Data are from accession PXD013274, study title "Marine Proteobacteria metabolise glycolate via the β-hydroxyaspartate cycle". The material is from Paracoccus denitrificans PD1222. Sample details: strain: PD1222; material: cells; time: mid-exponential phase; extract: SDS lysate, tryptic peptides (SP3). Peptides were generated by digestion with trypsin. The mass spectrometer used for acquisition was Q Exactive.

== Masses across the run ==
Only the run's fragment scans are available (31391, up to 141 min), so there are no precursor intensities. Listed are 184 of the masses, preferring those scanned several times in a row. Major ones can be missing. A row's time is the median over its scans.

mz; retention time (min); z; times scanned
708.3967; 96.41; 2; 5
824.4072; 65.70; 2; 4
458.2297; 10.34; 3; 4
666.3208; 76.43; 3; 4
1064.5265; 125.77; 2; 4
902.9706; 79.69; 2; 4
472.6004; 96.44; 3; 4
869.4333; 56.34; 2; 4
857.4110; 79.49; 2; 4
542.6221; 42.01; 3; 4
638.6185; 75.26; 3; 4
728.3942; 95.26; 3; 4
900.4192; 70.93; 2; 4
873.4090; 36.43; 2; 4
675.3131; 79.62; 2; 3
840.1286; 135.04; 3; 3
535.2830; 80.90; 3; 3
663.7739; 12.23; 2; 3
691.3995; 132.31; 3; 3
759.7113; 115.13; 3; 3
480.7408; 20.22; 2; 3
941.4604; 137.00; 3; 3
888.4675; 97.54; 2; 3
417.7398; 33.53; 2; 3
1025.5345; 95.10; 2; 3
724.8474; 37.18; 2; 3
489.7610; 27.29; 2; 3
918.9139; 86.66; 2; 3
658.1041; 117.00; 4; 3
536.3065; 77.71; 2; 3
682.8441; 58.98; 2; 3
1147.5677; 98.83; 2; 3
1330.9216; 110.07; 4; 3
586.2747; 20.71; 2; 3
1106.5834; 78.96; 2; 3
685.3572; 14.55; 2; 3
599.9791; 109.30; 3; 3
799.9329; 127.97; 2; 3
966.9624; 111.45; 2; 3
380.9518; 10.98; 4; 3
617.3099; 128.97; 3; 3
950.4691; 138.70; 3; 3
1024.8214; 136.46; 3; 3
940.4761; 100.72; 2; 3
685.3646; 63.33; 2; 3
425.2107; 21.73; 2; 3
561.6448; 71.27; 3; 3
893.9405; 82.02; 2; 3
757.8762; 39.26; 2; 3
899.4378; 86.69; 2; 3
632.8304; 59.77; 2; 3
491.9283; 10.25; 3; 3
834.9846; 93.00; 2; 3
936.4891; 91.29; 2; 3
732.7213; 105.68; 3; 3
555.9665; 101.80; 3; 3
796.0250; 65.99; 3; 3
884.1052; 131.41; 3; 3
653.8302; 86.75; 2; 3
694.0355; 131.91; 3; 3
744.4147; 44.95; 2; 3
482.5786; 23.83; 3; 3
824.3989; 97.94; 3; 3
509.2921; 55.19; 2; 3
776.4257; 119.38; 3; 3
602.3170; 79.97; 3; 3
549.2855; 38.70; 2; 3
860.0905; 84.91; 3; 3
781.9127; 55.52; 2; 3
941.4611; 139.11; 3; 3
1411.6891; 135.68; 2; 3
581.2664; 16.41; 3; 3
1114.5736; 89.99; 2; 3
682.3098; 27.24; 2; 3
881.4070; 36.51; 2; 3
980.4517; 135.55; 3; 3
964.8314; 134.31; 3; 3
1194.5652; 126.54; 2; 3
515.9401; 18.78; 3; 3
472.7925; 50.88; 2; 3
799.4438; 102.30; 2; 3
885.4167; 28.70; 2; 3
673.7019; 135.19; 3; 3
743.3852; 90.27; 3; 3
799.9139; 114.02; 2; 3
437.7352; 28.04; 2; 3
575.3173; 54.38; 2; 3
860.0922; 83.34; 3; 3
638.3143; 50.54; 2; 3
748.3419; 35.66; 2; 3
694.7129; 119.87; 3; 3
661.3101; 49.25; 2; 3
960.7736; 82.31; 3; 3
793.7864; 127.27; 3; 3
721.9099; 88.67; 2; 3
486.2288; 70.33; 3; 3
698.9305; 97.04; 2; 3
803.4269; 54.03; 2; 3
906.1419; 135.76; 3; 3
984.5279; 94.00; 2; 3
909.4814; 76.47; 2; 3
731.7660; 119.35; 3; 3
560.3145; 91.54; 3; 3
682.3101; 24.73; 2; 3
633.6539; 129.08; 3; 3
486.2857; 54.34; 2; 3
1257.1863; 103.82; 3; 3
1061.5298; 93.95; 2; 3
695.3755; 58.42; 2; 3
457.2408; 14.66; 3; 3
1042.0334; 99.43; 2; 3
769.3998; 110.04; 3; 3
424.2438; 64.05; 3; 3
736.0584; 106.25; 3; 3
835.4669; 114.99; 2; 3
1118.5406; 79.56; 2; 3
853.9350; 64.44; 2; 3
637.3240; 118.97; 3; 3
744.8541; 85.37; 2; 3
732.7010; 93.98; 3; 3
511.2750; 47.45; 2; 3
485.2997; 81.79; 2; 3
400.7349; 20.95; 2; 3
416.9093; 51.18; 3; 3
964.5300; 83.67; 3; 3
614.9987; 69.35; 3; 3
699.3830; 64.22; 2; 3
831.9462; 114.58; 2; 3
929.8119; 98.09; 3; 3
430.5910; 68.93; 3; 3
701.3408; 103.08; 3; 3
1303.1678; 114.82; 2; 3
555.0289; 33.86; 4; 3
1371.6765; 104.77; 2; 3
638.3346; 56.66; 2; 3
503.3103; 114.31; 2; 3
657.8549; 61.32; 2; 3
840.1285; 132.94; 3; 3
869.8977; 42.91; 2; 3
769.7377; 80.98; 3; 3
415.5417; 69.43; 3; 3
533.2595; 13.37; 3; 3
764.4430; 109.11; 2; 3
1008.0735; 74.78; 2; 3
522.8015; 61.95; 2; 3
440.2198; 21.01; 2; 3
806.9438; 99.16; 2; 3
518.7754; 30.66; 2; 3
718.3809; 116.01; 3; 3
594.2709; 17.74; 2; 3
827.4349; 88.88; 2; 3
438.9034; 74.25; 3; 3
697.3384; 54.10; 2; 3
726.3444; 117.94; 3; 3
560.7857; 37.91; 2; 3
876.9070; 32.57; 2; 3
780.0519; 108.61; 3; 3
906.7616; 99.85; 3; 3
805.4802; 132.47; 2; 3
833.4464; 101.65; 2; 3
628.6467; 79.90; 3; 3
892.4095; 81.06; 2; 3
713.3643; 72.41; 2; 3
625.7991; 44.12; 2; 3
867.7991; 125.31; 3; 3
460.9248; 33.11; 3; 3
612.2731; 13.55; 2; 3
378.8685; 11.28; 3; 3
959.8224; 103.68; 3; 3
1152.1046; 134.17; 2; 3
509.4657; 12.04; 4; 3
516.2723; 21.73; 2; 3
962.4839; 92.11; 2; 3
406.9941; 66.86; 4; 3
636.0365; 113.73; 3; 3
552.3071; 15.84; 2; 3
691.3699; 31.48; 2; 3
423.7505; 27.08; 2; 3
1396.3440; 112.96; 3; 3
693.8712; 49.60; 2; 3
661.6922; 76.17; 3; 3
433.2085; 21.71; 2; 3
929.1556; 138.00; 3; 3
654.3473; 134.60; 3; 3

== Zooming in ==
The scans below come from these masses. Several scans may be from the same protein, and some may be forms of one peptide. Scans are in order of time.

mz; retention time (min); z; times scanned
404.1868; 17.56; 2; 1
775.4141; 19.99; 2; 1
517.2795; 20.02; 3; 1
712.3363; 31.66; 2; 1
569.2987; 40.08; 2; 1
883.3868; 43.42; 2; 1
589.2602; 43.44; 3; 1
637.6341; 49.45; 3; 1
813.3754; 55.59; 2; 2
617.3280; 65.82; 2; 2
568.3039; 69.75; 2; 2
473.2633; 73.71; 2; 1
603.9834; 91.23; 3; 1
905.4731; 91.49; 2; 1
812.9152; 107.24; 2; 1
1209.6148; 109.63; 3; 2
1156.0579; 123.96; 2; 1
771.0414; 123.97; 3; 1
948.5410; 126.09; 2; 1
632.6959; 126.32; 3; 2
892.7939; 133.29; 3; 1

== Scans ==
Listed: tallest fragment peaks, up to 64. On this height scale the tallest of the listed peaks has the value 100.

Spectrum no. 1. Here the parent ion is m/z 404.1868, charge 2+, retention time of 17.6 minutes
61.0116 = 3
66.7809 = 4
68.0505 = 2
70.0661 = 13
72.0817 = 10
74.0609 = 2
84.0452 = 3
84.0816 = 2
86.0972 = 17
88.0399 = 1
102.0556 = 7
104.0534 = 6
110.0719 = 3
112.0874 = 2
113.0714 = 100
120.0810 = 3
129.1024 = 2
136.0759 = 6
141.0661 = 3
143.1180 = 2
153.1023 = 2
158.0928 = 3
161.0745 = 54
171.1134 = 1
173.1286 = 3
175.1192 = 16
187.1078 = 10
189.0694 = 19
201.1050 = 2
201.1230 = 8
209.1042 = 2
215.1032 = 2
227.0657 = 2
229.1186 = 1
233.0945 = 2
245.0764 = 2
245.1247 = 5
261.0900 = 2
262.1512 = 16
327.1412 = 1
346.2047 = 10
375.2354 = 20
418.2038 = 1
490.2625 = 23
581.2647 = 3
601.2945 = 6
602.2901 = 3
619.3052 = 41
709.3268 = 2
What it could be: {"GMEDISR": 0.99}
From: MltA-interacting MipA family protein (Pden_1748, A1B2V1)
Fragment assignments: immonium E-H2O (84.0452); immonium L/I (86.0972); immonium D (88.0399); immonium E (102.0556); immonium M (104.0534); immonium R-NH3 (112.0874); y1-NH3 (158.0928); a2 (161.0745); int. IS-CO (173.1286); y1 (175.1192); b2 (189.0694); int. IS (201.1230); int. ED-H2O (227.0657); int. DI (229.1186); int. ME-CO (233.0945); int. ED (245.0764); y2-NH3 (245.1247); int. ME (261.0900); y2 (262.1512); y3 (375.2354); y4 (490.2625); y5-H2O (601.2945); y5 (619.3052)

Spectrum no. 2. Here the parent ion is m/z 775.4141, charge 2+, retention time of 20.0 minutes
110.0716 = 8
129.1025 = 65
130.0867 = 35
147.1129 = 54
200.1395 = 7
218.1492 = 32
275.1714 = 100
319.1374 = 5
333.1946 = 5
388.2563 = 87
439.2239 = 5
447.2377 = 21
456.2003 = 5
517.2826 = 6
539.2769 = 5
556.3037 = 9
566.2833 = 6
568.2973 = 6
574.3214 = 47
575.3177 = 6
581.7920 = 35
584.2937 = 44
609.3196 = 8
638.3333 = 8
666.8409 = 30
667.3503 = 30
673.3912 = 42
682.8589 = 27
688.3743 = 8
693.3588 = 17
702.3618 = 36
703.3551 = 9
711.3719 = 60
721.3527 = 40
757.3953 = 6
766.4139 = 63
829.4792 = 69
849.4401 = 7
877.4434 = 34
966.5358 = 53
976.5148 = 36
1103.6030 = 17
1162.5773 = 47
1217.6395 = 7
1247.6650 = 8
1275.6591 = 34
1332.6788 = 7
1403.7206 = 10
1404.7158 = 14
What it could be: {"KGFGGHHGVVGELGAK": 0.99}
From: MltA-interacting MipA family protein (Pden_1748, A1B2V1)
Fragment assignments: immonium H (110.0716); y1-H2O (129.1025); y1-NH3 (130.0867); y1 (147.1129); y2-H2O (200.1395); y2 (218.1492); y3 (275.1714); b3 (333.1946); y4 (388.2563); b9^2 (439.2239); b5 (447.2377); y6-H2O (556.3037); b6-H2O (566.2833); y6 (574.3214); b12^2 (581.7920); b6 (584.2937); y13^2 (609.3196); b13^2 (638.3333); b14^2 (666.8409); y7 (673.3912); y14^2 (682.8589); b15-H2O^2 (693.3588); b15^2 (702.3618); y15^2 (711.3719); b7 (721.3527); precursor-H2O^2 (766.4139); y9 (829.4792); b9 (877.4434); y10 (966.5358); b10 (976.5148); y11 (1103.6030); b12 (1162.5773); y13 (1217.6395); a13 (1247.6650); b13 (1275.6591); b14 (1332.6788); b15 (1403.7206); y15-NH3 (1404.7158)

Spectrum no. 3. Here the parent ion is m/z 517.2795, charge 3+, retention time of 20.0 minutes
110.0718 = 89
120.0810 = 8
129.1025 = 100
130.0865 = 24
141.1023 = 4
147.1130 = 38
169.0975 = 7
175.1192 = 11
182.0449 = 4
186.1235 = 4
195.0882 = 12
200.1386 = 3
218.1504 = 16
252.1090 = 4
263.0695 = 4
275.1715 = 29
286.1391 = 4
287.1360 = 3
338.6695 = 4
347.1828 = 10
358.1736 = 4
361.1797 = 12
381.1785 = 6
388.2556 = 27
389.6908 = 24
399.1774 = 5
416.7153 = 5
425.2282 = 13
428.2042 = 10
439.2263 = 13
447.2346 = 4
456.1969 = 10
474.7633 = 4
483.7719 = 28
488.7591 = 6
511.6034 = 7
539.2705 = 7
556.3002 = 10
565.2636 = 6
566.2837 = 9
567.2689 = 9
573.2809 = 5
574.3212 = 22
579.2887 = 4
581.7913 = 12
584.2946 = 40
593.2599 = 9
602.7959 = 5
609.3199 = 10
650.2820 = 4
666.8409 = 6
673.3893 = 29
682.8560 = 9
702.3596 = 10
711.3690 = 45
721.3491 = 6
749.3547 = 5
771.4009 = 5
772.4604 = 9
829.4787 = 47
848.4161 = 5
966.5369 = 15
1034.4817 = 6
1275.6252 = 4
The same neutral mass as scan 2, at another charge and at about the same time. The peaks in common include scan 2's y4, y6, y7, y9, y10, y13^2, y14^2 and y15^2.
What it could be: {"KGFGGHHGVVGELGAK": 0.99}
From: MltA-interacting MipA family protein (Pden_1748, A1B2V1)
Fragment assignments: immonium H (110.0718); immonium F (120.0810); y1-H2O (129.1025); y1-NH3 (130.0865); y1 (147.1130); b2-NH3 (169.0975); b2 (186.1235); int. GH (195.0882); y2-H2O (200.1386); y2 (218.1504); int. GGH (252.1090); y3 (275.1715); int. VGE (286.1391); b7^2 (361.1797); b8-NH3^2 (381.1785); y4 (388.2556); b8^2 (389.6908); int. FGGH (399.1774); b9^2 (439.2263); b5 (447.2346); y10-H2O^2 (474.7633); y10^2 (483.7719); b10^2 (488.7591); precursor-NH3^3 (511.6034); a6 (556.3002); b6-H2O (566.2837); b6-NH3 (567.2689); b12-NH3^2 (573.2809); y6 (574.3212); b12^2 (581.7913); b6 (584.2946); y13^2 (609.3199); b14^2 (666.8409); y7 (673.3893); y14^2 (682.8560); b15^2 (702.3596); y15^2 (711.3690); b7 (721.3491); y8 (772.4604); y9 (829.4787); y10 (966.5369)

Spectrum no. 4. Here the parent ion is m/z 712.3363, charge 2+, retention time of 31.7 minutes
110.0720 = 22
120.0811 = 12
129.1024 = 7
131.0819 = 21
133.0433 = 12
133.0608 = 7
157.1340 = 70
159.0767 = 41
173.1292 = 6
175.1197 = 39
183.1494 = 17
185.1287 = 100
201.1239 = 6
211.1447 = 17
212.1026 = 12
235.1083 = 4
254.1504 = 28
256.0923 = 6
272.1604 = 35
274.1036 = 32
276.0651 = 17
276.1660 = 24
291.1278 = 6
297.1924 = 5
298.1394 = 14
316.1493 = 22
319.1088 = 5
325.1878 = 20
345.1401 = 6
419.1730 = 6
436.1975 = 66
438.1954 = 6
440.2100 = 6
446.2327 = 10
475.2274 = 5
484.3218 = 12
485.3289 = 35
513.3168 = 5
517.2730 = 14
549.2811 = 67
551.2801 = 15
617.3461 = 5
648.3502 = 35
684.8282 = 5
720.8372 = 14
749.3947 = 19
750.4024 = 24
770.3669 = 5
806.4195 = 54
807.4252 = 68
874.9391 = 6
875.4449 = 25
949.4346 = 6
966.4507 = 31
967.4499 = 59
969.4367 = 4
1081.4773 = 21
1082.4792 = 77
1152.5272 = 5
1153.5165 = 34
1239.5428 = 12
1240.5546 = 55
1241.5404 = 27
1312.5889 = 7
What it could be: {"LASADC[+57.0215]GTVIC[+57.0215]TR": 0.99}
From: PfkB domain protein (Pden_2872, A1B612)
Fragment assignments: int. AS-CO (131.0819); immonium C(cam) (133.0433); a2 (157.1340); int. AS (159.0767); int. TV-CO (173.1292); y1 (175.1197); b2 (185.1287); int. TV (201.1239); b3-H2O (254.1504); int. SAD-H2O (256.0923); b3 (272.1604); int. SAD (274.1036); int. DC[+57.0215] (276.0651); y2 (276.1660); int. C[+57.0215]GT (319.1088); b4-H2O (325.1878); int. ASAD (345.1401); y3-NH3 (419.1730); y3 (436.1975); b5-H2O (440.2100); y4 (549.2811); y5 (648.3502); y6 (749.3947); y7 (806.4195); y8 (966.4507); y9 (1081.4773); y11 (1239.5428)

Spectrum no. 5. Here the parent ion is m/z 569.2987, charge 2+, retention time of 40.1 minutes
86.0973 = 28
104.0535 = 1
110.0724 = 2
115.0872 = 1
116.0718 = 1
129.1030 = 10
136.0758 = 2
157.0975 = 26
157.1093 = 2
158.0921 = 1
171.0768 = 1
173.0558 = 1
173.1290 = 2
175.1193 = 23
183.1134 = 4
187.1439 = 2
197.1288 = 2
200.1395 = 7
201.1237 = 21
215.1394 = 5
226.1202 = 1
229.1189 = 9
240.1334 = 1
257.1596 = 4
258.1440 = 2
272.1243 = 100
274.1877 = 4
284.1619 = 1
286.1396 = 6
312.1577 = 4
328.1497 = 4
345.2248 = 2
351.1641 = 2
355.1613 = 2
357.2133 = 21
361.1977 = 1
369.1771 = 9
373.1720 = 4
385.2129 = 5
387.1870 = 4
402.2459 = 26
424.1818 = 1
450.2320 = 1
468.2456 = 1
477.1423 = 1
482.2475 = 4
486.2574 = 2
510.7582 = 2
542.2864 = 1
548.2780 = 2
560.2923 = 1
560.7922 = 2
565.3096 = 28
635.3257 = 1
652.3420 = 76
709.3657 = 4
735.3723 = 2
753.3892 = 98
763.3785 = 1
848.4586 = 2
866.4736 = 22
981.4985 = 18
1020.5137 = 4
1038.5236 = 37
What it could be: {"VGDLTSYGAVR": 0.99}
From: MltA-interacting MipA family protein (Pden_1748, A1B2V1)
Fragment assignments: immonium L/I (86.0973); a2 (129.1030); immonium Y (136.0758); b2 (157.0975); y1-H2O (157.1093); y1-NH3 (158.0921); int. GD (173.0558); y1 (175.1193); int. LT-CO (187.1439); int. LT-H2O (197.1288); int. DL-CO (201.1237); int. LT (215.1394); int. DL (229.1189); y2-NH3 (257.1596); b3 (272.1243); y2 (274.1877); int. GDL (286.1396); y3 (345.2248); a4 (357.2133); b4 (385.2129); int. GDLT (387.1870); y4 (402.2459); b5-H2O (468.2456); y9-H2O^2 (482.2475); b5 (486.2574); y10-H2O^2 (510.7582); y5-NH3 (548.2780); precursor-H2O^2 (560.2923); precursor-H2O^2 iso1 (560.7922); y5 (565.3096); y6 (652.3420); y7-H2O (735.3723); y7 (753.3892); y8-H2O (848.4586); y8 (866.4736); y9 (981.4985); y10-H2O (1020.5137); y10 (1038.5236)

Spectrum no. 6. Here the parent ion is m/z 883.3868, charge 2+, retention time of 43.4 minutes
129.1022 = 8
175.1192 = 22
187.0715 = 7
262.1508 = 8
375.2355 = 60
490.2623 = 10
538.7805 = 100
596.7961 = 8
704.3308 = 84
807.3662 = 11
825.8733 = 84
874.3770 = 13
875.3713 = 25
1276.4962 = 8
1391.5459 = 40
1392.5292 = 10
Compared with scan 1, the neutral mass is about 958.40 Da heavier. The peaks in common include that scan's y1, y2, y3 and y4.
What it could be: {"DAGDSEDLRGMEDISR": 0.99}
From: MltA-interacting MipA family protein (Pden_1748, A1B2V1)
Fragment assignments: y1 (175.1192); b2 (187.0715); y2 (262.1508); y3 (375.2355); y4 (490.2623); y9^2 (538.7805); y12^2 (704.3308); y7 (807.3662); y15^2 (825.8733); precursor-H2O^2 (874.3770); b13 (1391.5459)

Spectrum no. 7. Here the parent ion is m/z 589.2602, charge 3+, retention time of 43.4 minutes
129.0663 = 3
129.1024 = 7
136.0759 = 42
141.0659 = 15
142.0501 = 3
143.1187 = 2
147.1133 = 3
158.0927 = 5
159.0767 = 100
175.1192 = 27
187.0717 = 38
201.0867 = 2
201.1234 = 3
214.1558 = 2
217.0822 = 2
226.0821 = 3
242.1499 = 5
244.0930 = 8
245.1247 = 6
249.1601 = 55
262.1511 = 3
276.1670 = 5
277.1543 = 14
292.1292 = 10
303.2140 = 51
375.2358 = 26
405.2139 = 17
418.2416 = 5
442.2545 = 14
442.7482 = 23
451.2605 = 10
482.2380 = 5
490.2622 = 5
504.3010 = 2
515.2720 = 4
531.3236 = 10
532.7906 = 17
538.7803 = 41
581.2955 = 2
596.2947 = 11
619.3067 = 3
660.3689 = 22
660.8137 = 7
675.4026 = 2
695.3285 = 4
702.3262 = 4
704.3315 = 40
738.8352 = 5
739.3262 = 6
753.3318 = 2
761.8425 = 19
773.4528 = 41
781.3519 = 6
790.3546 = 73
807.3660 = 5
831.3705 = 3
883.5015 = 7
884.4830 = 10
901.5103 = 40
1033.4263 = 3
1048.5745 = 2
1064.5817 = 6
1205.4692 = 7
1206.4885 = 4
Same neutral mass as scan 6, in a different charge state and at about the same time. Shared peaks include scan 6's b2, y1, y2, y3, y4, y7, y9^2 and y12^2.
What it could be: {"DAGDSEDLRGMEDISR": 0.99}
From: MltA-interacting MipA family protein (Pden_1748, A1B2V1)
Fragment assignments: int. AG (129.0663); y1-NH3 (158.0927); a2 (159.0767); y1 (175.1192); b2 (187.0717); int. IS (201.1234); int. SE (217.0822); b3-H2O (226.0821); b3 (244.0930); y2-NH3 (245.1247); y2 (262.1511); y3 (375.2358); y8^2 (482.2380); y4 (490.2622); y9^2 (538.7803); y10^2 (596.2947); y5 (619.3067); y11^2 (660.8137); y12-H2O^2 (695.3285); y12^2 (704.3315); y13-NH3^2 (753.3318); y13^2 (761.8425); y14-H2O^2 (781.3519); y14^2 (790.3546); y7 (807.3660)

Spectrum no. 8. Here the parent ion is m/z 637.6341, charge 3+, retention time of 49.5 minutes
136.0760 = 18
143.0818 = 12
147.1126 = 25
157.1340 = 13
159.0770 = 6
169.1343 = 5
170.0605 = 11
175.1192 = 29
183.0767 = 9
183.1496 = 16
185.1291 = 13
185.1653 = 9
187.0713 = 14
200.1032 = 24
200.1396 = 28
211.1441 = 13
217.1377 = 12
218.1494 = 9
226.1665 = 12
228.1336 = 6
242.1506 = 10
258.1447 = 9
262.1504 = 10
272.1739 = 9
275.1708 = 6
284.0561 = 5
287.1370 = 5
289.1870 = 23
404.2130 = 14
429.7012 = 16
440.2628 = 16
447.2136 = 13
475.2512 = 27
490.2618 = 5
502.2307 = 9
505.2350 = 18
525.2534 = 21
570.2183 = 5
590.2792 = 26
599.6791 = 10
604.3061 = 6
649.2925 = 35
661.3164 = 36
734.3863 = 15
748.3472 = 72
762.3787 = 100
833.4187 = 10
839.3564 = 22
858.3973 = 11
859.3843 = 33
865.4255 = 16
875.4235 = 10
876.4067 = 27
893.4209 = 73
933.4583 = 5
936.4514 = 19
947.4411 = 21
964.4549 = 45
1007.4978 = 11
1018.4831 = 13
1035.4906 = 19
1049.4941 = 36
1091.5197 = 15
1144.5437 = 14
What it could be: {"ERSEFLMAAQSADADAAK": 0.99}
From: PfkB domain protein (Pden_2872, A1B612)
Fragment assignments: int. AA (143.0818); y1 (147.1126); int. SA (159.0770); int. AD (187.0713); int. AQ (200.1032); y2-H2O (200.1396); y2 (218.1494); int. AQS (287.1370); y3 (289.1870); y4 (404.2130); y9-H2O^2 (429.7012); b7^2 (447.2136); y5 (475.2512); b4 (502.2307); y6 (590.2792); b5 (649.2925); y7 (661.3164); a6 (734.3863); y8 (748.3472); b6 (762.3787); y9-H2O (858.3973); y9-NH3 (859.3843); a7 (865.4255); y9 (876.4067); b7 (893.4209); y10 (947.4411); b8 (964.4549); a9 (1007.4978); y11 (1018.4831); b9 (1035.4906)

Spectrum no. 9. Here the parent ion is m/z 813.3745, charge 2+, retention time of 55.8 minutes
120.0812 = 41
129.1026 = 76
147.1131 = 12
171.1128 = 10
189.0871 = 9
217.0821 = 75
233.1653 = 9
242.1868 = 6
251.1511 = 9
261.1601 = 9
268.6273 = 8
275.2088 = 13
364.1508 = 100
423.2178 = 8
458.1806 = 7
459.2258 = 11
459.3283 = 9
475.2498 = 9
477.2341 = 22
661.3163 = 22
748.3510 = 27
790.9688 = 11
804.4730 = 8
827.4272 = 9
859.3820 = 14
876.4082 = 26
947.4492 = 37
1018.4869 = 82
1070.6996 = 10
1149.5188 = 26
Relative to scan 8, the neutral mass is about 285.15 Da lighter. The peaks in common include that scan's y1, y5, y7, y8, y9, y10 and y11. Moved by the same mass: scan 8's b4 to 217.0821 (b2 here), b5 to 364.1508 (b3 here), b6 to 477.2341 (b4 here).
What it could be: {"SEFLMAAQSADADAAK": 0.99}
From: PfkB domain protein (Pden_2872, A1B612)
Fragment assignments: immonium F (120.0812); y1-H2O (129.1026); y1 (147.1131); a2 (189.0871); b2 (217.0821); int. FL-CO (233.1653); int. FL (261.1601); b3 (364.1508); b4-H2O (459.2258); y5 (475.2498); b4 (477.2341); y7 (661.3163); y8 (748.3510); y9-NH3 (859.3820); y9 (876.4082); y10 (947.4492); y11 (1018.4869); y12 (1149.5188)

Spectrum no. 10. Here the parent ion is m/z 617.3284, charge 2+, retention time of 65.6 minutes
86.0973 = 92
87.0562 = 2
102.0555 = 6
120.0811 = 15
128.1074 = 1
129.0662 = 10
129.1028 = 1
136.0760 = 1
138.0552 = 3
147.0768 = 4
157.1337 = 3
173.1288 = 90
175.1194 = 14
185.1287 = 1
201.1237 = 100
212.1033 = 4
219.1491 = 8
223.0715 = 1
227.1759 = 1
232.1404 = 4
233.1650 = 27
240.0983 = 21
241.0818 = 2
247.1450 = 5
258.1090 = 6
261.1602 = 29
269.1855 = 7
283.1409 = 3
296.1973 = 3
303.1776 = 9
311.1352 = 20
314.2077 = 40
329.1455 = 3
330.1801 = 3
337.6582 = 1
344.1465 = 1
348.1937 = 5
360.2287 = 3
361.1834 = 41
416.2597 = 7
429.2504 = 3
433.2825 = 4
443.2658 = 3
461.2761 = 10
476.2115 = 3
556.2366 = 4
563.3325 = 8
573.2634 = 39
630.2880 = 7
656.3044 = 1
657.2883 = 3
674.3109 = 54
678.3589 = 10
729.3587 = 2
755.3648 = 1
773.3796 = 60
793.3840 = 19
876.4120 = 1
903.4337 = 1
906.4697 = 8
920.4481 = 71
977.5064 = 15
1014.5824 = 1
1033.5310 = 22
What it could be: {"SIIFVTPDGER": 0.99}
From: PfkB domain protein (Pden_2872, A1B612)
Fragment assignments: immonium L/I (86.0973); immonium E (102.0555); immonium F (120.0811); a2 (173.1288); y1 (175.1194); b2 (201.1237); int. FV-CO (219.1491); int. II (227.1759); int. IF-CO (233.1650); int. FV (247.1450); int. IF (261.1602); b3-H2O (296.1973); b3 (314.2077); y6-NH3^2 (329.1455); int. FVT-H2O (330.1801); y6^2 (337.6582); int. FVT (348.1937); int. IFV (360.2287); y3 (361.1834); a4 (433.2825); b4-H2O (443.2658); b4 (461.2761); y4 (476.2115); y5-NH3 (556.2366); y5 (573.2634); y6-H2O (656.3044); y6-NH3 (657.2883); y6 (674.3109); y7-H2O (755.3648); y7 (773.3796); y8 (920.4481); y9 (1033.5310)
Probable co-eluting peptide: EQALDDFIAGR/2 at m/z 617.81, with y2 (232.1404); b2 (258.1090); y3 (303.1776); y4 (416.2597); y5 (563.3325); y6 (678.3589); y7 (793.3840); y8 (906.4697); y9 (977.5064)

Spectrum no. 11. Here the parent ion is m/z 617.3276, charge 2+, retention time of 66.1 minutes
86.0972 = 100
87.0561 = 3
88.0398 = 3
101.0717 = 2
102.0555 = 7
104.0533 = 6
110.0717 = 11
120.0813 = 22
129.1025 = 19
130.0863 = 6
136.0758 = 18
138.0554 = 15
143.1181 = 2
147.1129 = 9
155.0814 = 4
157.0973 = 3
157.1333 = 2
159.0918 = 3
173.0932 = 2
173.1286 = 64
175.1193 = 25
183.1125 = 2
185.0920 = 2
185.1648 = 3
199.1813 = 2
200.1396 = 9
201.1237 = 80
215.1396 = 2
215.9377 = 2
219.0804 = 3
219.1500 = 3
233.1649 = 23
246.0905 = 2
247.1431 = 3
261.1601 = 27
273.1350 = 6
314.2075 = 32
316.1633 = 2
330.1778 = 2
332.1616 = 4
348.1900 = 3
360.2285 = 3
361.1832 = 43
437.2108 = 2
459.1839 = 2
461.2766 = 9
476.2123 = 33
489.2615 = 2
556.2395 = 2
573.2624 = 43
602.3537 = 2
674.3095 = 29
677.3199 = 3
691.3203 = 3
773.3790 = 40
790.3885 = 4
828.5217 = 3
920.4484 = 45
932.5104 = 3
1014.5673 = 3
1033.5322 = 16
The same precursor as scan 10. The peaks in common include scan 10's y1, y3, y4, y5, y6, y7, y8 and y9.
What it could be: {"SIIFVTPDGER": 0.99}
From: PfkB domain protein (Pden_2872, A1B612)
Fragment assignments: immonium L/I (86.0972); immonium D (88.0398); immonium E (102.0555); immonium F (120.0813); a2 (173.1286); y1 (175.1193); b2-H2O (183.1125); b2 (201.1237); int. FV-CO (219.1500); int. IF-CO (233.1649); int. FV (247.1431); int. IF (261.1601); b3 (314.2075); int. FVT (348.1900); int. IFV (360.2285); y3 (361.1832); y4-NH3 (459.1839); b4 (461.2766); y4 (476.2123); y5-NH3 (556.2395); y5 (573.2624); y6 (674.3095); y7 (773.3790); y8 (920.4484); y9 (1033.5322)

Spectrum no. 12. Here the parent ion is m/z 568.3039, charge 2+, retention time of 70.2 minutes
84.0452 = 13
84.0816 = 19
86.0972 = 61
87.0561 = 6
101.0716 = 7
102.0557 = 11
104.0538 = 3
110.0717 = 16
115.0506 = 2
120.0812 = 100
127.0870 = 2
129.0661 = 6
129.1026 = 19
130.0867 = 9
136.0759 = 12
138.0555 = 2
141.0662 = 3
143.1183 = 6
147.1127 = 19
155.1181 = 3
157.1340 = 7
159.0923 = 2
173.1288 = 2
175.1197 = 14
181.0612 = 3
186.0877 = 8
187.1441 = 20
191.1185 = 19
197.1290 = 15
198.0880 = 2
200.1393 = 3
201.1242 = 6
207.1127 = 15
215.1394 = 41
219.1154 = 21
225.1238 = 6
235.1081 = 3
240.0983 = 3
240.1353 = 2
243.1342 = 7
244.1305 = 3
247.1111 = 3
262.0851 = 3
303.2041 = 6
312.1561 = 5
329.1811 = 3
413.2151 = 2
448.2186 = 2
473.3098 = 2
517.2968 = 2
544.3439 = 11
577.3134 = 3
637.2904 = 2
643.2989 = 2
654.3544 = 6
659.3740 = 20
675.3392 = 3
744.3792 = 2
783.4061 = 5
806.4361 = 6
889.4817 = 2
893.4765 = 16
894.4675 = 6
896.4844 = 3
What it could be: {"ELSFDAGLGVK": 0.99}
From: MltA-interacting MipA family protein (Pden_1748, A1B2V1)
Fragment assignments: immonium E-H2O (84.0452); immonium K-NH3 (84.0816); immonium L/I (86.0972); int. AG-CO (101.0716); a1 (102.0557); immonium F (120.0812); int. AG (129.0661); y1-H2O (129.1026); y1-NH3 (130.0867); y1 (147.1127); int. LS-CO (173.1288); int. LS (201.1242); int. SF-CO (207.1127); a2 (215.1394); b2-H2O (225.1238); int. SF (235.1081); b2 (243.1342); y3 (303.2041); b3-H2O (312.1561); y5 (473.3098); y6 (544.3439); y7 (659.3740); y8 (806.4361); y9 (893.4765)

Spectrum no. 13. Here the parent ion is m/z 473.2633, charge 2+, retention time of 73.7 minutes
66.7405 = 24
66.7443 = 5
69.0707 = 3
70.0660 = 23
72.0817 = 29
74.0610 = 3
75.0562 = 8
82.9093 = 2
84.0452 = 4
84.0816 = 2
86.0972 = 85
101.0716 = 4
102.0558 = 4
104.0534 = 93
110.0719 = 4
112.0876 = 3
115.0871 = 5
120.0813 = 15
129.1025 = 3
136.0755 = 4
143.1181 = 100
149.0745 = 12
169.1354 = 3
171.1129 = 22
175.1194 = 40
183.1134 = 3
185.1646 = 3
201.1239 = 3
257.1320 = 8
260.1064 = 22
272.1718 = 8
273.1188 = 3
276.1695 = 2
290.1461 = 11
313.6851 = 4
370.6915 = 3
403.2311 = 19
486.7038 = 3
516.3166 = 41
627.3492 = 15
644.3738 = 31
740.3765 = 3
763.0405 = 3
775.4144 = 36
What it could be: {"GIMQLIDR": 0.99}
From: PfkB domain protein (Pden_2872, A1B612)
Fragment assignments: immonium Q-NH3 (84.0452); immonium L/I (86.0972); immonium Q (101.0716); immonium M (104.0534); immonium R-NH3 (112.0876); a2 (143.1181); b2 (171.1129); y1 (175.1194); int. MQ (260.1064); y2-NH3 (273.1188); y2 (290.1461); y5-H2O^2 (313.6851); y3 (403.2311); y4 (516.3166); y5-NH3 (627.3492); y5 (644.3738); y6 (775.4144)

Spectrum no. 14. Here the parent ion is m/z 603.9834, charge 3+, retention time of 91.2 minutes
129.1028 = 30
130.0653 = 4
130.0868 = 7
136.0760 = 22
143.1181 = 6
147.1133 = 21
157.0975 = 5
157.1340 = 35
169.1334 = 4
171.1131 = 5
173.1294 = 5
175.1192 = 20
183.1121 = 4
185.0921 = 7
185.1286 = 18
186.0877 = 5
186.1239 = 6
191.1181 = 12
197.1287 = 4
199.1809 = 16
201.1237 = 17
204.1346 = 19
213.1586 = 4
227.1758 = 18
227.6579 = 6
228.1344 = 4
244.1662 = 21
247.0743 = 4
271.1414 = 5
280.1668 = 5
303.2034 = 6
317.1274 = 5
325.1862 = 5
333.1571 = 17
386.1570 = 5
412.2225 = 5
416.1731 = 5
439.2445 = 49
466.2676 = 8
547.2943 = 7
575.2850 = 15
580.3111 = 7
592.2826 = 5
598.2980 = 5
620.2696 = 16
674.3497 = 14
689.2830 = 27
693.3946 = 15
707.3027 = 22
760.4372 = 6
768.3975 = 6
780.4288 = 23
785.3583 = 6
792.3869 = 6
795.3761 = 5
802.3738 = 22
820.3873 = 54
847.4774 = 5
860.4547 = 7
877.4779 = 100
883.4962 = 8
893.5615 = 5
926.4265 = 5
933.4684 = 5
What it could be: {"GKDDGFSILPSLNYVGK": 0.99}
From: MltA-interacting MipA family protein (Pden_1748, A1B2V1)
Fragment assignments: y1-H2O (129.1028); y1-NH3 (130.0868); immonium Y (136.0760); y1 (147.1133); int. VG (157.0975); int. SI-CO (173.1294); int. SI-H2O (183.1121); int. PS (185.0921); b2 (186.1239); int. IL-CO (199.1809); int. SI (201.1237); y2 (204.1346); int. IL (227.1758); int. LN (228.1344); y3 (303.2034); int. PSLN (412.2225); y8^2 (439.2445); y4 (466.2676); int. PSLNY (575.2850); y5 (580.3111); b6 (620.2696); int. PSLNYV (674.3497); y6 (693.3946); b7 (707.3027); y7 (780.4288); a8 (792.3869); b8-H2O (802.3738); b8 (820.3873); y8-NH3 (860.4547); y8 (877.4779); b9 (933.4684)

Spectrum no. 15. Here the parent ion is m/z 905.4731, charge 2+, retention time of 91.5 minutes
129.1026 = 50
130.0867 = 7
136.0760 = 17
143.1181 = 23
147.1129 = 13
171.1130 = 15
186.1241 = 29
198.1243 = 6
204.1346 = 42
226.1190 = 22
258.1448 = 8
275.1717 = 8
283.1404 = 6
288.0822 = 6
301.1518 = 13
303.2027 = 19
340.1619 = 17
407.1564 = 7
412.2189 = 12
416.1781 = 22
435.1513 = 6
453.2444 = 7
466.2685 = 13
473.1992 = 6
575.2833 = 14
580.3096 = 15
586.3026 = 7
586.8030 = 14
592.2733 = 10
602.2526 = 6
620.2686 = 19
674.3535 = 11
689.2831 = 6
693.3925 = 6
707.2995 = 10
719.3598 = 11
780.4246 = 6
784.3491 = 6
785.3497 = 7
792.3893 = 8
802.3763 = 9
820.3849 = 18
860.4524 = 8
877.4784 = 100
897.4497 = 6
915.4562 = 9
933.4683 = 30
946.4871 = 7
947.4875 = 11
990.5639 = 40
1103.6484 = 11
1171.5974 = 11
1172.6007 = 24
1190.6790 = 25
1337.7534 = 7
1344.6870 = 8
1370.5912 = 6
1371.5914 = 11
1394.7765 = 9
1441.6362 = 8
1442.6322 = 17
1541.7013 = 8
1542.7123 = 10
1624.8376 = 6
The same neutral mass as scan 14, in a different charge state and at about the same time. The peaks in common include that scan's y1, y2, y3, y4, y5, y6, y7 and y8.
What it could be: {"GKDDGFSILPSLNYVGK": 0.99}
From: MltA-interacting MipA family protein (Pden_1748, A1B2V1)
Fragment assignments: y1-H2O (129.1026); y1-NH3 (130.0867); immonium Y (136.0760); y1 (147.1129); b2 (186.1241); y2 (204.1346); b3-H2O (283.1404); int. DDG (288.0822); b3 (301.1518); y3 (303.2027); int. DGFS (407.1564); int. PSLN (412.2189); b4 (416.1781); int. DDGF (435.1513); y4 (466.2685); b5 (473.1992); int. PSLNY (575.2833); y5 (580.3096); a6 (592.2733); b6-H2O (602.2526); b6 (620.2686); int. PSLNYV (674.3535); b7-H2O (689.2831); y6 (693.3925); b7 (707.2995); y7 (780.4246); a8 (792.3893); b8-H2O (802.3763); b8 (820.3849); y8-NH3 (860.4524); y8 (877.4784); b9-H2O (915.4562); b9 (933.4683); y9 (990.5639); y10 (1103.6484); y11 (1190.6790); y12 (1337.7534); b13 (1344.6870); y13 (1394.7765); y15 (1624.8376)

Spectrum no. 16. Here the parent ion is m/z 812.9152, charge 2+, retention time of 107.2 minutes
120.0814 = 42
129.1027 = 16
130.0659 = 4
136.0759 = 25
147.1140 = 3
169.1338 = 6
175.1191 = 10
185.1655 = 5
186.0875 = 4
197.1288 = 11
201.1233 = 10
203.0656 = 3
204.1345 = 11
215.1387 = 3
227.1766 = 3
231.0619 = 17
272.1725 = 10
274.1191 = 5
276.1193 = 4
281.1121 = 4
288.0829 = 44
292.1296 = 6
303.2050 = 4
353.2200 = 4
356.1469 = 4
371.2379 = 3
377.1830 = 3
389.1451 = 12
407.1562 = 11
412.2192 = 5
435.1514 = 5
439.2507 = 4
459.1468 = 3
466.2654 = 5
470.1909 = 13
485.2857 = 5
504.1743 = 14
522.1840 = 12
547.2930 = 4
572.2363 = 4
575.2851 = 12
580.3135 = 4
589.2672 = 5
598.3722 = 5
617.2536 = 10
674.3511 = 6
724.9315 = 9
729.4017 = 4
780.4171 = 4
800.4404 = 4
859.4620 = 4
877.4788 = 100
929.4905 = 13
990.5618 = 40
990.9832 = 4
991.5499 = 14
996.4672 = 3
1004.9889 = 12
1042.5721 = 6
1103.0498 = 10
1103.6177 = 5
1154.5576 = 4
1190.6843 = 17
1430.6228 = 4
Against scan 14, the neutral mass is about 185.11 Da lighter. Recurring here: that scan's y1, y2, y3, y4, y5, y7 and y8. Shifted by that mass: scan 14's b6 to 435.1514 (b4 here), b7 to 522.1840 (b5 here).
What it could be: {"DDGFSILPSLNYVGK": 0.99}
From: MltA-interacting MipA family protein (Pden_1748, A1B2V1)
Fragment assignments: immonium F (120.0814); y1-H2O (129.1027); immonium Y (136.0759); y1 (147.1140); int. SI (201.1233); a2 (203.0656); y2 (204.1345); int. IL (227.1766); b2 (231.0619); int. GFS-H2O (274.1191); b3 (288.0829); int. GFS (292.1296); y3 (303.2050); int. NYV (377.1830); a4 (407.1562); int. PSLN (412.2192); b4 (435.1514); y4 (466.2654); b5-H2O (504.1743); b5 (522.1840); int. PSLNY (575.2851); y5 (580.3135); b6-H2O (617.2536); int. PSLNYV (674.3511); y7 (780.4171); y8-H2O (859.4620); y8 (877.4788); y9 (990.5618); y11 (1190.6843)

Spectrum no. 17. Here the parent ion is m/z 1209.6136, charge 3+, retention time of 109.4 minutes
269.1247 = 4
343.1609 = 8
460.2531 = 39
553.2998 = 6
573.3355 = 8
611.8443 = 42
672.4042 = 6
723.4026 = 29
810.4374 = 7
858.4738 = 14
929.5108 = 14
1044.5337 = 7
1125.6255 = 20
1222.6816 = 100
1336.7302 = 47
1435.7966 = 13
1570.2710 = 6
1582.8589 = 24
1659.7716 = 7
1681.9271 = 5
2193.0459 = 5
What it could be: {"VAGDPLGLSYAEQTEQQGTVFVNPPVAGEVLPTSR": 0.99}
From: PfkB domain protein (Pden_2872, A1B612)
Fragment assignments: b4 (343.1609); y4 (460.2531); b6 (553.2998); y5 (573.3355); y12^2 (611.8443); y6 (672.4042); b8 (723.4026); b9 (810.4374); y8 (858.4738); y9 (929.5108); b11 (1044.5337); y11 (1125.6255); y12 (1222.6816); y13 (1336.7302); y14 (1435.7966); y15 (1582.8589); b16 (1659.7716); y16 (1681.9271)

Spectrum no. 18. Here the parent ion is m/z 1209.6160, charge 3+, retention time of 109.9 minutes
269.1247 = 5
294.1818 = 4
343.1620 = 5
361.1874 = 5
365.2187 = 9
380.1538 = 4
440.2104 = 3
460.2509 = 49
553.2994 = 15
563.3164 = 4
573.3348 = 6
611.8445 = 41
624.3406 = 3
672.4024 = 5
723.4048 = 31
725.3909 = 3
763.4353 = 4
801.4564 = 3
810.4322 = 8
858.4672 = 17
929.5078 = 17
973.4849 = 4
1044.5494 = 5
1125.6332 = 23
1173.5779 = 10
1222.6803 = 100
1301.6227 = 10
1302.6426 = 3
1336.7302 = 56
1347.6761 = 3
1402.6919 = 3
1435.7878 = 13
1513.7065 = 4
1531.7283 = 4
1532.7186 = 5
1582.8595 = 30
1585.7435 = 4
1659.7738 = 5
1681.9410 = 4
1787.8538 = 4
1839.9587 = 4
Same precursor as scan 17. Recurring here: scan 17's y9, y11, y12, y12^2, y13, y14, y15 and y16.
What it could be: {"VAGDPLGLSYAEQTEQQGTVFVNPPVAGEVLPTSR": 0.99}
From: PfkB domain protein (Pden_2872, A1B612)
Fragment assignments: int. PPV (294.1818); b4 (343.1620); int. FVN (361.1874); int. PPVA (365.2187); b5 (440.2104); y4 (460.2509); b6 (553.2994); y11^2 (563.3164); y5 (573.3348); y12^2 (611.8445); y6 (672.4024); b8 (723.4048); y7 (801.4564); b9 (810.4322); y8 (858.4672); y9 (929.5078); b10 (973.4849); b11 (1044.5494); y11 (1125.6332); b12 (1173.5779); y12 (1222.6803); b13 (1301.6227); y13 (1336.7302); b14 (1402.6919); y14 (1435.7878); b15-H2O (1513.7065); b15 (1531.7283); b15 iso1 (1532.7186); y15 (1582.8595); b16 (1659.7738); y16 (1681.9410); b17 (1787.8538)

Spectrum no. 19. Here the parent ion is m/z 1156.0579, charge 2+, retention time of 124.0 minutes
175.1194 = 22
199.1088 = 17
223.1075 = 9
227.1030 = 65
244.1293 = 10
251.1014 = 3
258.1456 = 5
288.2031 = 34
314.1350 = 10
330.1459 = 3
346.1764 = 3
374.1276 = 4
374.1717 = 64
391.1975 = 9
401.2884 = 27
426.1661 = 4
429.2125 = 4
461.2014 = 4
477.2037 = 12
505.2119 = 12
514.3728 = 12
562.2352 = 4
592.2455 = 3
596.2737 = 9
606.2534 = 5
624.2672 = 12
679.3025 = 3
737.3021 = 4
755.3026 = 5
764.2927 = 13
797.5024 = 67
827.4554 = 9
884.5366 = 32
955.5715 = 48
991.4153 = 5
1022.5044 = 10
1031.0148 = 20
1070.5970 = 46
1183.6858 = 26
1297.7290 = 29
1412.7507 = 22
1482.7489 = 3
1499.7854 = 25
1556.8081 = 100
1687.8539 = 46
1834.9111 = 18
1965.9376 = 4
What it could be: {"YSPEFMGSDNLDASPWLILR": 0.99}
From: MltA-interacting MipA family protein (Pden_1748, A1B2V1)
Fragment assignments: y1 (175.1194); int. PE-CO (199.1088); a2 (223.1075); int. PE (227.1030); b2 (251.1014); y2 (288.2031); int. SPE (314.1350); b3-H2O (330.1459); int. PEF (374.1717); y3 (401.2884); int. SPEF (461.2014); b4 (477.2037); int. PEFM (505.2119); y4 (514.3728); int. PEFMG (562.2352); a5 (596.2737); b5-H2O (606.2534); b5 (624.2672); b6-H2O (737.3021); b6 (755.3026); y6 (797.5024); y7 (884.5366); y8 (955.5715); y18-NH3^2 (1022.5044); y18^2 (1031.0148); y9 (1070.5970); y10 (1183.6858); y11 (1297.7290); y12 (1412.7507); y13-NH3 (1482.7489); y13 (1499.7854); y14 (1556.8081); y15 (1687.8539); y16 (1834.9111)

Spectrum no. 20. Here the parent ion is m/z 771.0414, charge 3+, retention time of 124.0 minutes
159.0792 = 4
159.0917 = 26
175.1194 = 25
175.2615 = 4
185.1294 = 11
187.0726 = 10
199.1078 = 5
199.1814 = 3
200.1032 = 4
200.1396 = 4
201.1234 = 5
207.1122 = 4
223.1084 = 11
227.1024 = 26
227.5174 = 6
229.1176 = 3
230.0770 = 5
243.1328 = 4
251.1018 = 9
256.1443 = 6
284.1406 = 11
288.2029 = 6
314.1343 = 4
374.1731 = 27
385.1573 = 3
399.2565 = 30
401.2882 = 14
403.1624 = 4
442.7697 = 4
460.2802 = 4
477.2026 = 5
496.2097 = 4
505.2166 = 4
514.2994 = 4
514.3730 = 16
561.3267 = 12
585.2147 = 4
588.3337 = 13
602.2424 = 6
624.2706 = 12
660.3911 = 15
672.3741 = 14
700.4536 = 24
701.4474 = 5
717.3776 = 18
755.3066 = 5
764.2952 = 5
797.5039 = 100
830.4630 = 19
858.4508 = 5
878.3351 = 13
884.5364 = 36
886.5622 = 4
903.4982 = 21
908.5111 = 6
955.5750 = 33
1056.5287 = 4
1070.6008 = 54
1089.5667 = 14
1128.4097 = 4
Same neutral mass as scan 19, in a different charge state and at about the same time. Recurring here: that scan's y1, y2, y3, y4, y6, y7, y8 and y9.
What it could be: {"YSPEFMGSDNLDASPWLILR": 0.99}
From: MltA-interacting MipA family protein (Pden_1748, A1B2V1)
Fragment assignments: immonium W (159.0917); y1 (175.1194); int. DA (187.0726); int. PE-CO (199.1078); int. LD-CO (201.1234); a2 (223.1084); int. PE (227.1024); int. LD (229.1176); int. DN (230.0770); b2 (251.1018); int. PW-CO (256.1443); int. PW (284.1406); y2 (288.2029); int. SPE (314.1343); int. PEF (374.1731); y6^2 (399.2565); y3 (401.2882); y7^2 (442.7697); b4 (477.2026); y4 (514.3730); b5 (624.2706); y5 (700.4536); b6 (755.3066); y6 (797.5039); y7 (884.5364); y8 (955.5750); y9 (1070.6008)
Probable co-eluting peptide: KVEMLAWESFGEGWVTDVVK/3 at m/z 770.72, with y4 (460.2802); y5 (561.3267); y6 (660.3911); b6 (672.3741); b7 (858.4508); y8 (903.4982); y10 (1089.5667)

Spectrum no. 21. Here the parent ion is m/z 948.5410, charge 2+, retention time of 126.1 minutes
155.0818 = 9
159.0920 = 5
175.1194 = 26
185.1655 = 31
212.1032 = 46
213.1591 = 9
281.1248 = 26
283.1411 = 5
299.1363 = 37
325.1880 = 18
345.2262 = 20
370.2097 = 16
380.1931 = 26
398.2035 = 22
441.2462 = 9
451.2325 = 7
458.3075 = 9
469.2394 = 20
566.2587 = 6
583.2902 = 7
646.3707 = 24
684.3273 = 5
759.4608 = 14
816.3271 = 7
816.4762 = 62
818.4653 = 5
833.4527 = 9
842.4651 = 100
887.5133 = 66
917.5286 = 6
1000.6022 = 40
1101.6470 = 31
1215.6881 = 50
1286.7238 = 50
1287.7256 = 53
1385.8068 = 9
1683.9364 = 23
What it could be: {"LVPGGSVANTLAGLGMLGLR": 0.99}
From: PfkB domain protein (Pden_2872, A1B612)
Fragment assignments: int. PG (155.0818); y1 (175.1194); a2 (185.1655); int. PGG (212.1032); b2 (213.1591); int. PGGS (299.1363); y3 (345.2262); int. PGGSV (398.2035); y4 (458.3075); int. PGGSVA (469.2394); y6 (646.3707); y7 (759.4608); y8 (816.4762); y18-H2O^2 (833.4527); y18^2 (842.4651); y9 (887.5133); y10 (1000.6022); y11 (1101.6470); y12 (1215.6881); y13 (1286.7238); y13 iso1 (1287.7256); y14 (1385.8068); y18 (1683.9364)

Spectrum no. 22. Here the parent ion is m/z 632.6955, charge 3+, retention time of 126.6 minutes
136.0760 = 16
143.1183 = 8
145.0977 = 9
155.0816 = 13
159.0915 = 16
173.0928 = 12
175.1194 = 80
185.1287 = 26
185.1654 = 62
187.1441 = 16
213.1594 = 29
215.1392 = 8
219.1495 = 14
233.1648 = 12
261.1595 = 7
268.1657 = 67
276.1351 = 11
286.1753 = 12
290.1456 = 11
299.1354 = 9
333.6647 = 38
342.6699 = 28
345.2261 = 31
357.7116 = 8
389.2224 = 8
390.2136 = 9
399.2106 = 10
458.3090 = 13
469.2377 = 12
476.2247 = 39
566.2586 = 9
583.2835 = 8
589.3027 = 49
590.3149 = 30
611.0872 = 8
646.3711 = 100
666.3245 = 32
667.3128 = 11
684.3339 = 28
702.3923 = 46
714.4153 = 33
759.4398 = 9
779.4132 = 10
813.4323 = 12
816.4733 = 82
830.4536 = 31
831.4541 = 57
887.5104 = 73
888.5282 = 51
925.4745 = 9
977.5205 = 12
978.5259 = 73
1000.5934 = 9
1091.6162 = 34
Same neutral mass as scan 21, in a different charge state and at about the same time. Shared peaks include that scan's b2, y1, y3, y4, y6, y8, y9 and y10.
What it could be: {"LVPGGSVANTLAGLGMLGLR": 0.90}
From: PfkB domain protein (Pden_2872, A1B612)
Fragment assignments: y1 (175.1194); a2 (185.1654); b2 (213.1594); int. PGGS (299.1354); y3 (345.2261); y4 (458.3090); int. PGGSVA (469.2377); y6 (646.3711); y7 (759.4398); y8 (816.4733); y9 (887.5104); y10 (1000.5934)
Probable co-eluting peptide: ATLFQLLWDR/2 at m/z 631.85, with b2 (173.0928); b3 (286.1753); y2 (290.1456); y3 (476.2247); y5 (702.3923); y6 (830.4536); y7 (977.5205)

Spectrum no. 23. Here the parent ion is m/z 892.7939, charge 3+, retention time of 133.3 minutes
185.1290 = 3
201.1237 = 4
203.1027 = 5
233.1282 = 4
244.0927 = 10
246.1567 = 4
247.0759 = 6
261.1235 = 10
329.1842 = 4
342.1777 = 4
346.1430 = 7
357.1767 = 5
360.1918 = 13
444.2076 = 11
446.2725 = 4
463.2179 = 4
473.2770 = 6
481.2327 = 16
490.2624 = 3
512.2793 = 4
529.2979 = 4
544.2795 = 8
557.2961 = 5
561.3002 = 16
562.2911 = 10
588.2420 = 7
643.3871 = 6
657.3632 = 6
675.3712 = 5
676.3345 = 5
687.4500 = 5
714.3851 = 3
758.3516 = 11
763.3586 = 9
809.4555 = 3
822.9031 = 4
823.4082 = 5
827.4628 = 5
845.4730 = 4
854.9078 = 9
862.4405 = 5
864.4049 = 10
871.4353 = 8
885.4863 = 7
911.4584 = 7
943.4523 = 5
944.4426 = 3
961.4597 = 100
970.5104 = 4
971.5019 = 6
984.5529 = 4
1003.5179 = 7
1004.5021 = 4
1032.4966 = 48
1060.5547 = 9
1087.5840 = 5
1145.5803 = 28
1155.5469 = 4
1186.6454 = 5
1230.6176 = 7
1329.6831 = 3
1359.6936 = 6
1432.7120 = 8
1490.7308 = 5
What it could be: {"TTPYVIGIGNAVMDVIAPTSDASLDR": 0.99}
From: PfkB domain protein (Pden_2872, A1B612)
Fragment assignments: int. IA (185.1290); b2 (203.1027); int. PY-CO (233.1282); int. MD (247.0759); int. PY (261.1235); int. GIGN (342.1777); int. VMD (346.1430); int. APTS (357.1767); int. PYV (360.1918); b4 (463.2179); int. PYVI (473.2770); y9^2 (481.2327); y4 (490.2624); b5-H2O (544.2795); y5 (561.3002); b5 (562.2911); b6-H2O (657.3632); b6 (675.3712); y6 (676.3345); b7-H2O (714.3851); y7 (763.3586); b8-H2O (827.4628); b8 (845.4730); y8 (864.4049); y9-H2O (943.4523); y9-NH3 (944.4426); y9 (961.4597); y10 (1032.4966); b11 (1087.5840); y11 (1145.5803); b12 (1186.6454); b14 (1432.7120); y14 (1490.7308)
Probable co-eluting peptide: SLQDIIAILGM[+15.9949]DELSEEDKLTVAR/3 at m/z 892.47, with b2 (201.1237); y2 (246.1567); b3 (329.1842); b4 (444.2076); y4 (446.2725); b5 (557.2961); y6 (687.4500)

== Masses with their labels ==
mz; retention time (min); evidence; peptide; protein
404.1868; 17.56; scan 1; GMEDISR; MltA-interacting MipA family protein (A1B2V1)
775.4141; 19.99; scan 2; KGFGGHHGVVGELGAK; MltA-interacting MipA family protein (A1B2V1)
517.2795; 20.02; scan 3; KGFGGHHGVVGELGAK; MltA-interacting MipA family protein (A1B2V1)
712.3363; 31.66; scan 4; LASADC[+57.0215]GTVIC[+57.0215]TR; PfkB domain protein (A1B612)
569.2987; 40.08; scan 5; VGDLTSYGAVR; MltA-interacting MipA family protein (A1B2V1)
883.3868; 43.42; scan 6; DAGDSEDLRGMEDISR; MltA-interacting MipA family protein (A1B2V1)
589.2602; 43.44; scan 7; DAGDSEDLRGMEDISR; MltA-interacting MipA family protein (A1B2V1)
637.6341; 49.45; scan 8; ERSEFLMAAQSADADAAK; PfkB domain protein (A1B612)
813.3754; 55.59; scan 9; SEFLMAAQSADADAAK; PfkB domain protein (A1B612)
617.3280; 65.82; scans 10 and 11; SIIFVTPDGER; PfkB domain protein (A1B612)
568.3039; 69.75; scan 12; ELSFDAGLGVK; MltA-interacting MipA family protein (A1B2V1)
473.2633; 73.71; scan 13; GIMQLIDR; PfkB domain protein (A1B612)
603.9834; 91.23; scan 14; GKDDGFSILPSLNYVGK; MltA-interacting MipA family protein (A1B2V1)
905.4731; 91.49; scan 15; GKDDGFSILPSLNYVGK; MltA-interacting MipA family protein (A1B2V1)
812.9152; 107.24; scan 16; DDGFSILPSLNYVGK; MltA-interacting MipA family protein (A1B2V1)
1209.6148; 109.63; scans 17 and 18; VAGDPLGLSYAEQTEQQGTVFVNPPVAGEVLPTSR; PfkB domain protein (A1B612)
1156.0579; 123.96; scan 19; YSPEFMGSDNLDASPWLILR; MltA-interacting MipA family protein (A1B2V1)
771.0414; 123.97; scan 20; YSPEFMGSDNLDASPWLILR; MltA-interacting MipA family protein (A1B2V1)
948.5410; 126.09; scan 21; LVPGGSVANTLAGLGMLGLR; PfkB domain protein (A1B612)
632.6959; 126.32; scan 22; LVPGGSVANTLAGLGMLGLR; PfkB domain protein (A1B612)
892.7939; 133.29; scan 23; TTPYVIGIGNAVMDVIAPTSDASLDR; PfkB domain protein (A1B612)

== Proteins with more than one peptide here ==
- Scans 1, 2, 3, 5, 6, 7, 12, 14, 15, 16, 19 and 20: 8 peptides of MltA-interacting MipA family protein (Pden_1748, A1B2V1). These scans cover residues 27-57, 64-80, 82-97 and 109-135 of its 242 residues.
- Scans 4, 8, 9, 10, 11, 13, 17, 18, 21, 22 and 23: 8 peptides of PfkB domain protein (Pden_2872, A1B612). These scans cover residues 2-27, 33-58, 61-80, 87-132 and 240-252 of its 335 residues.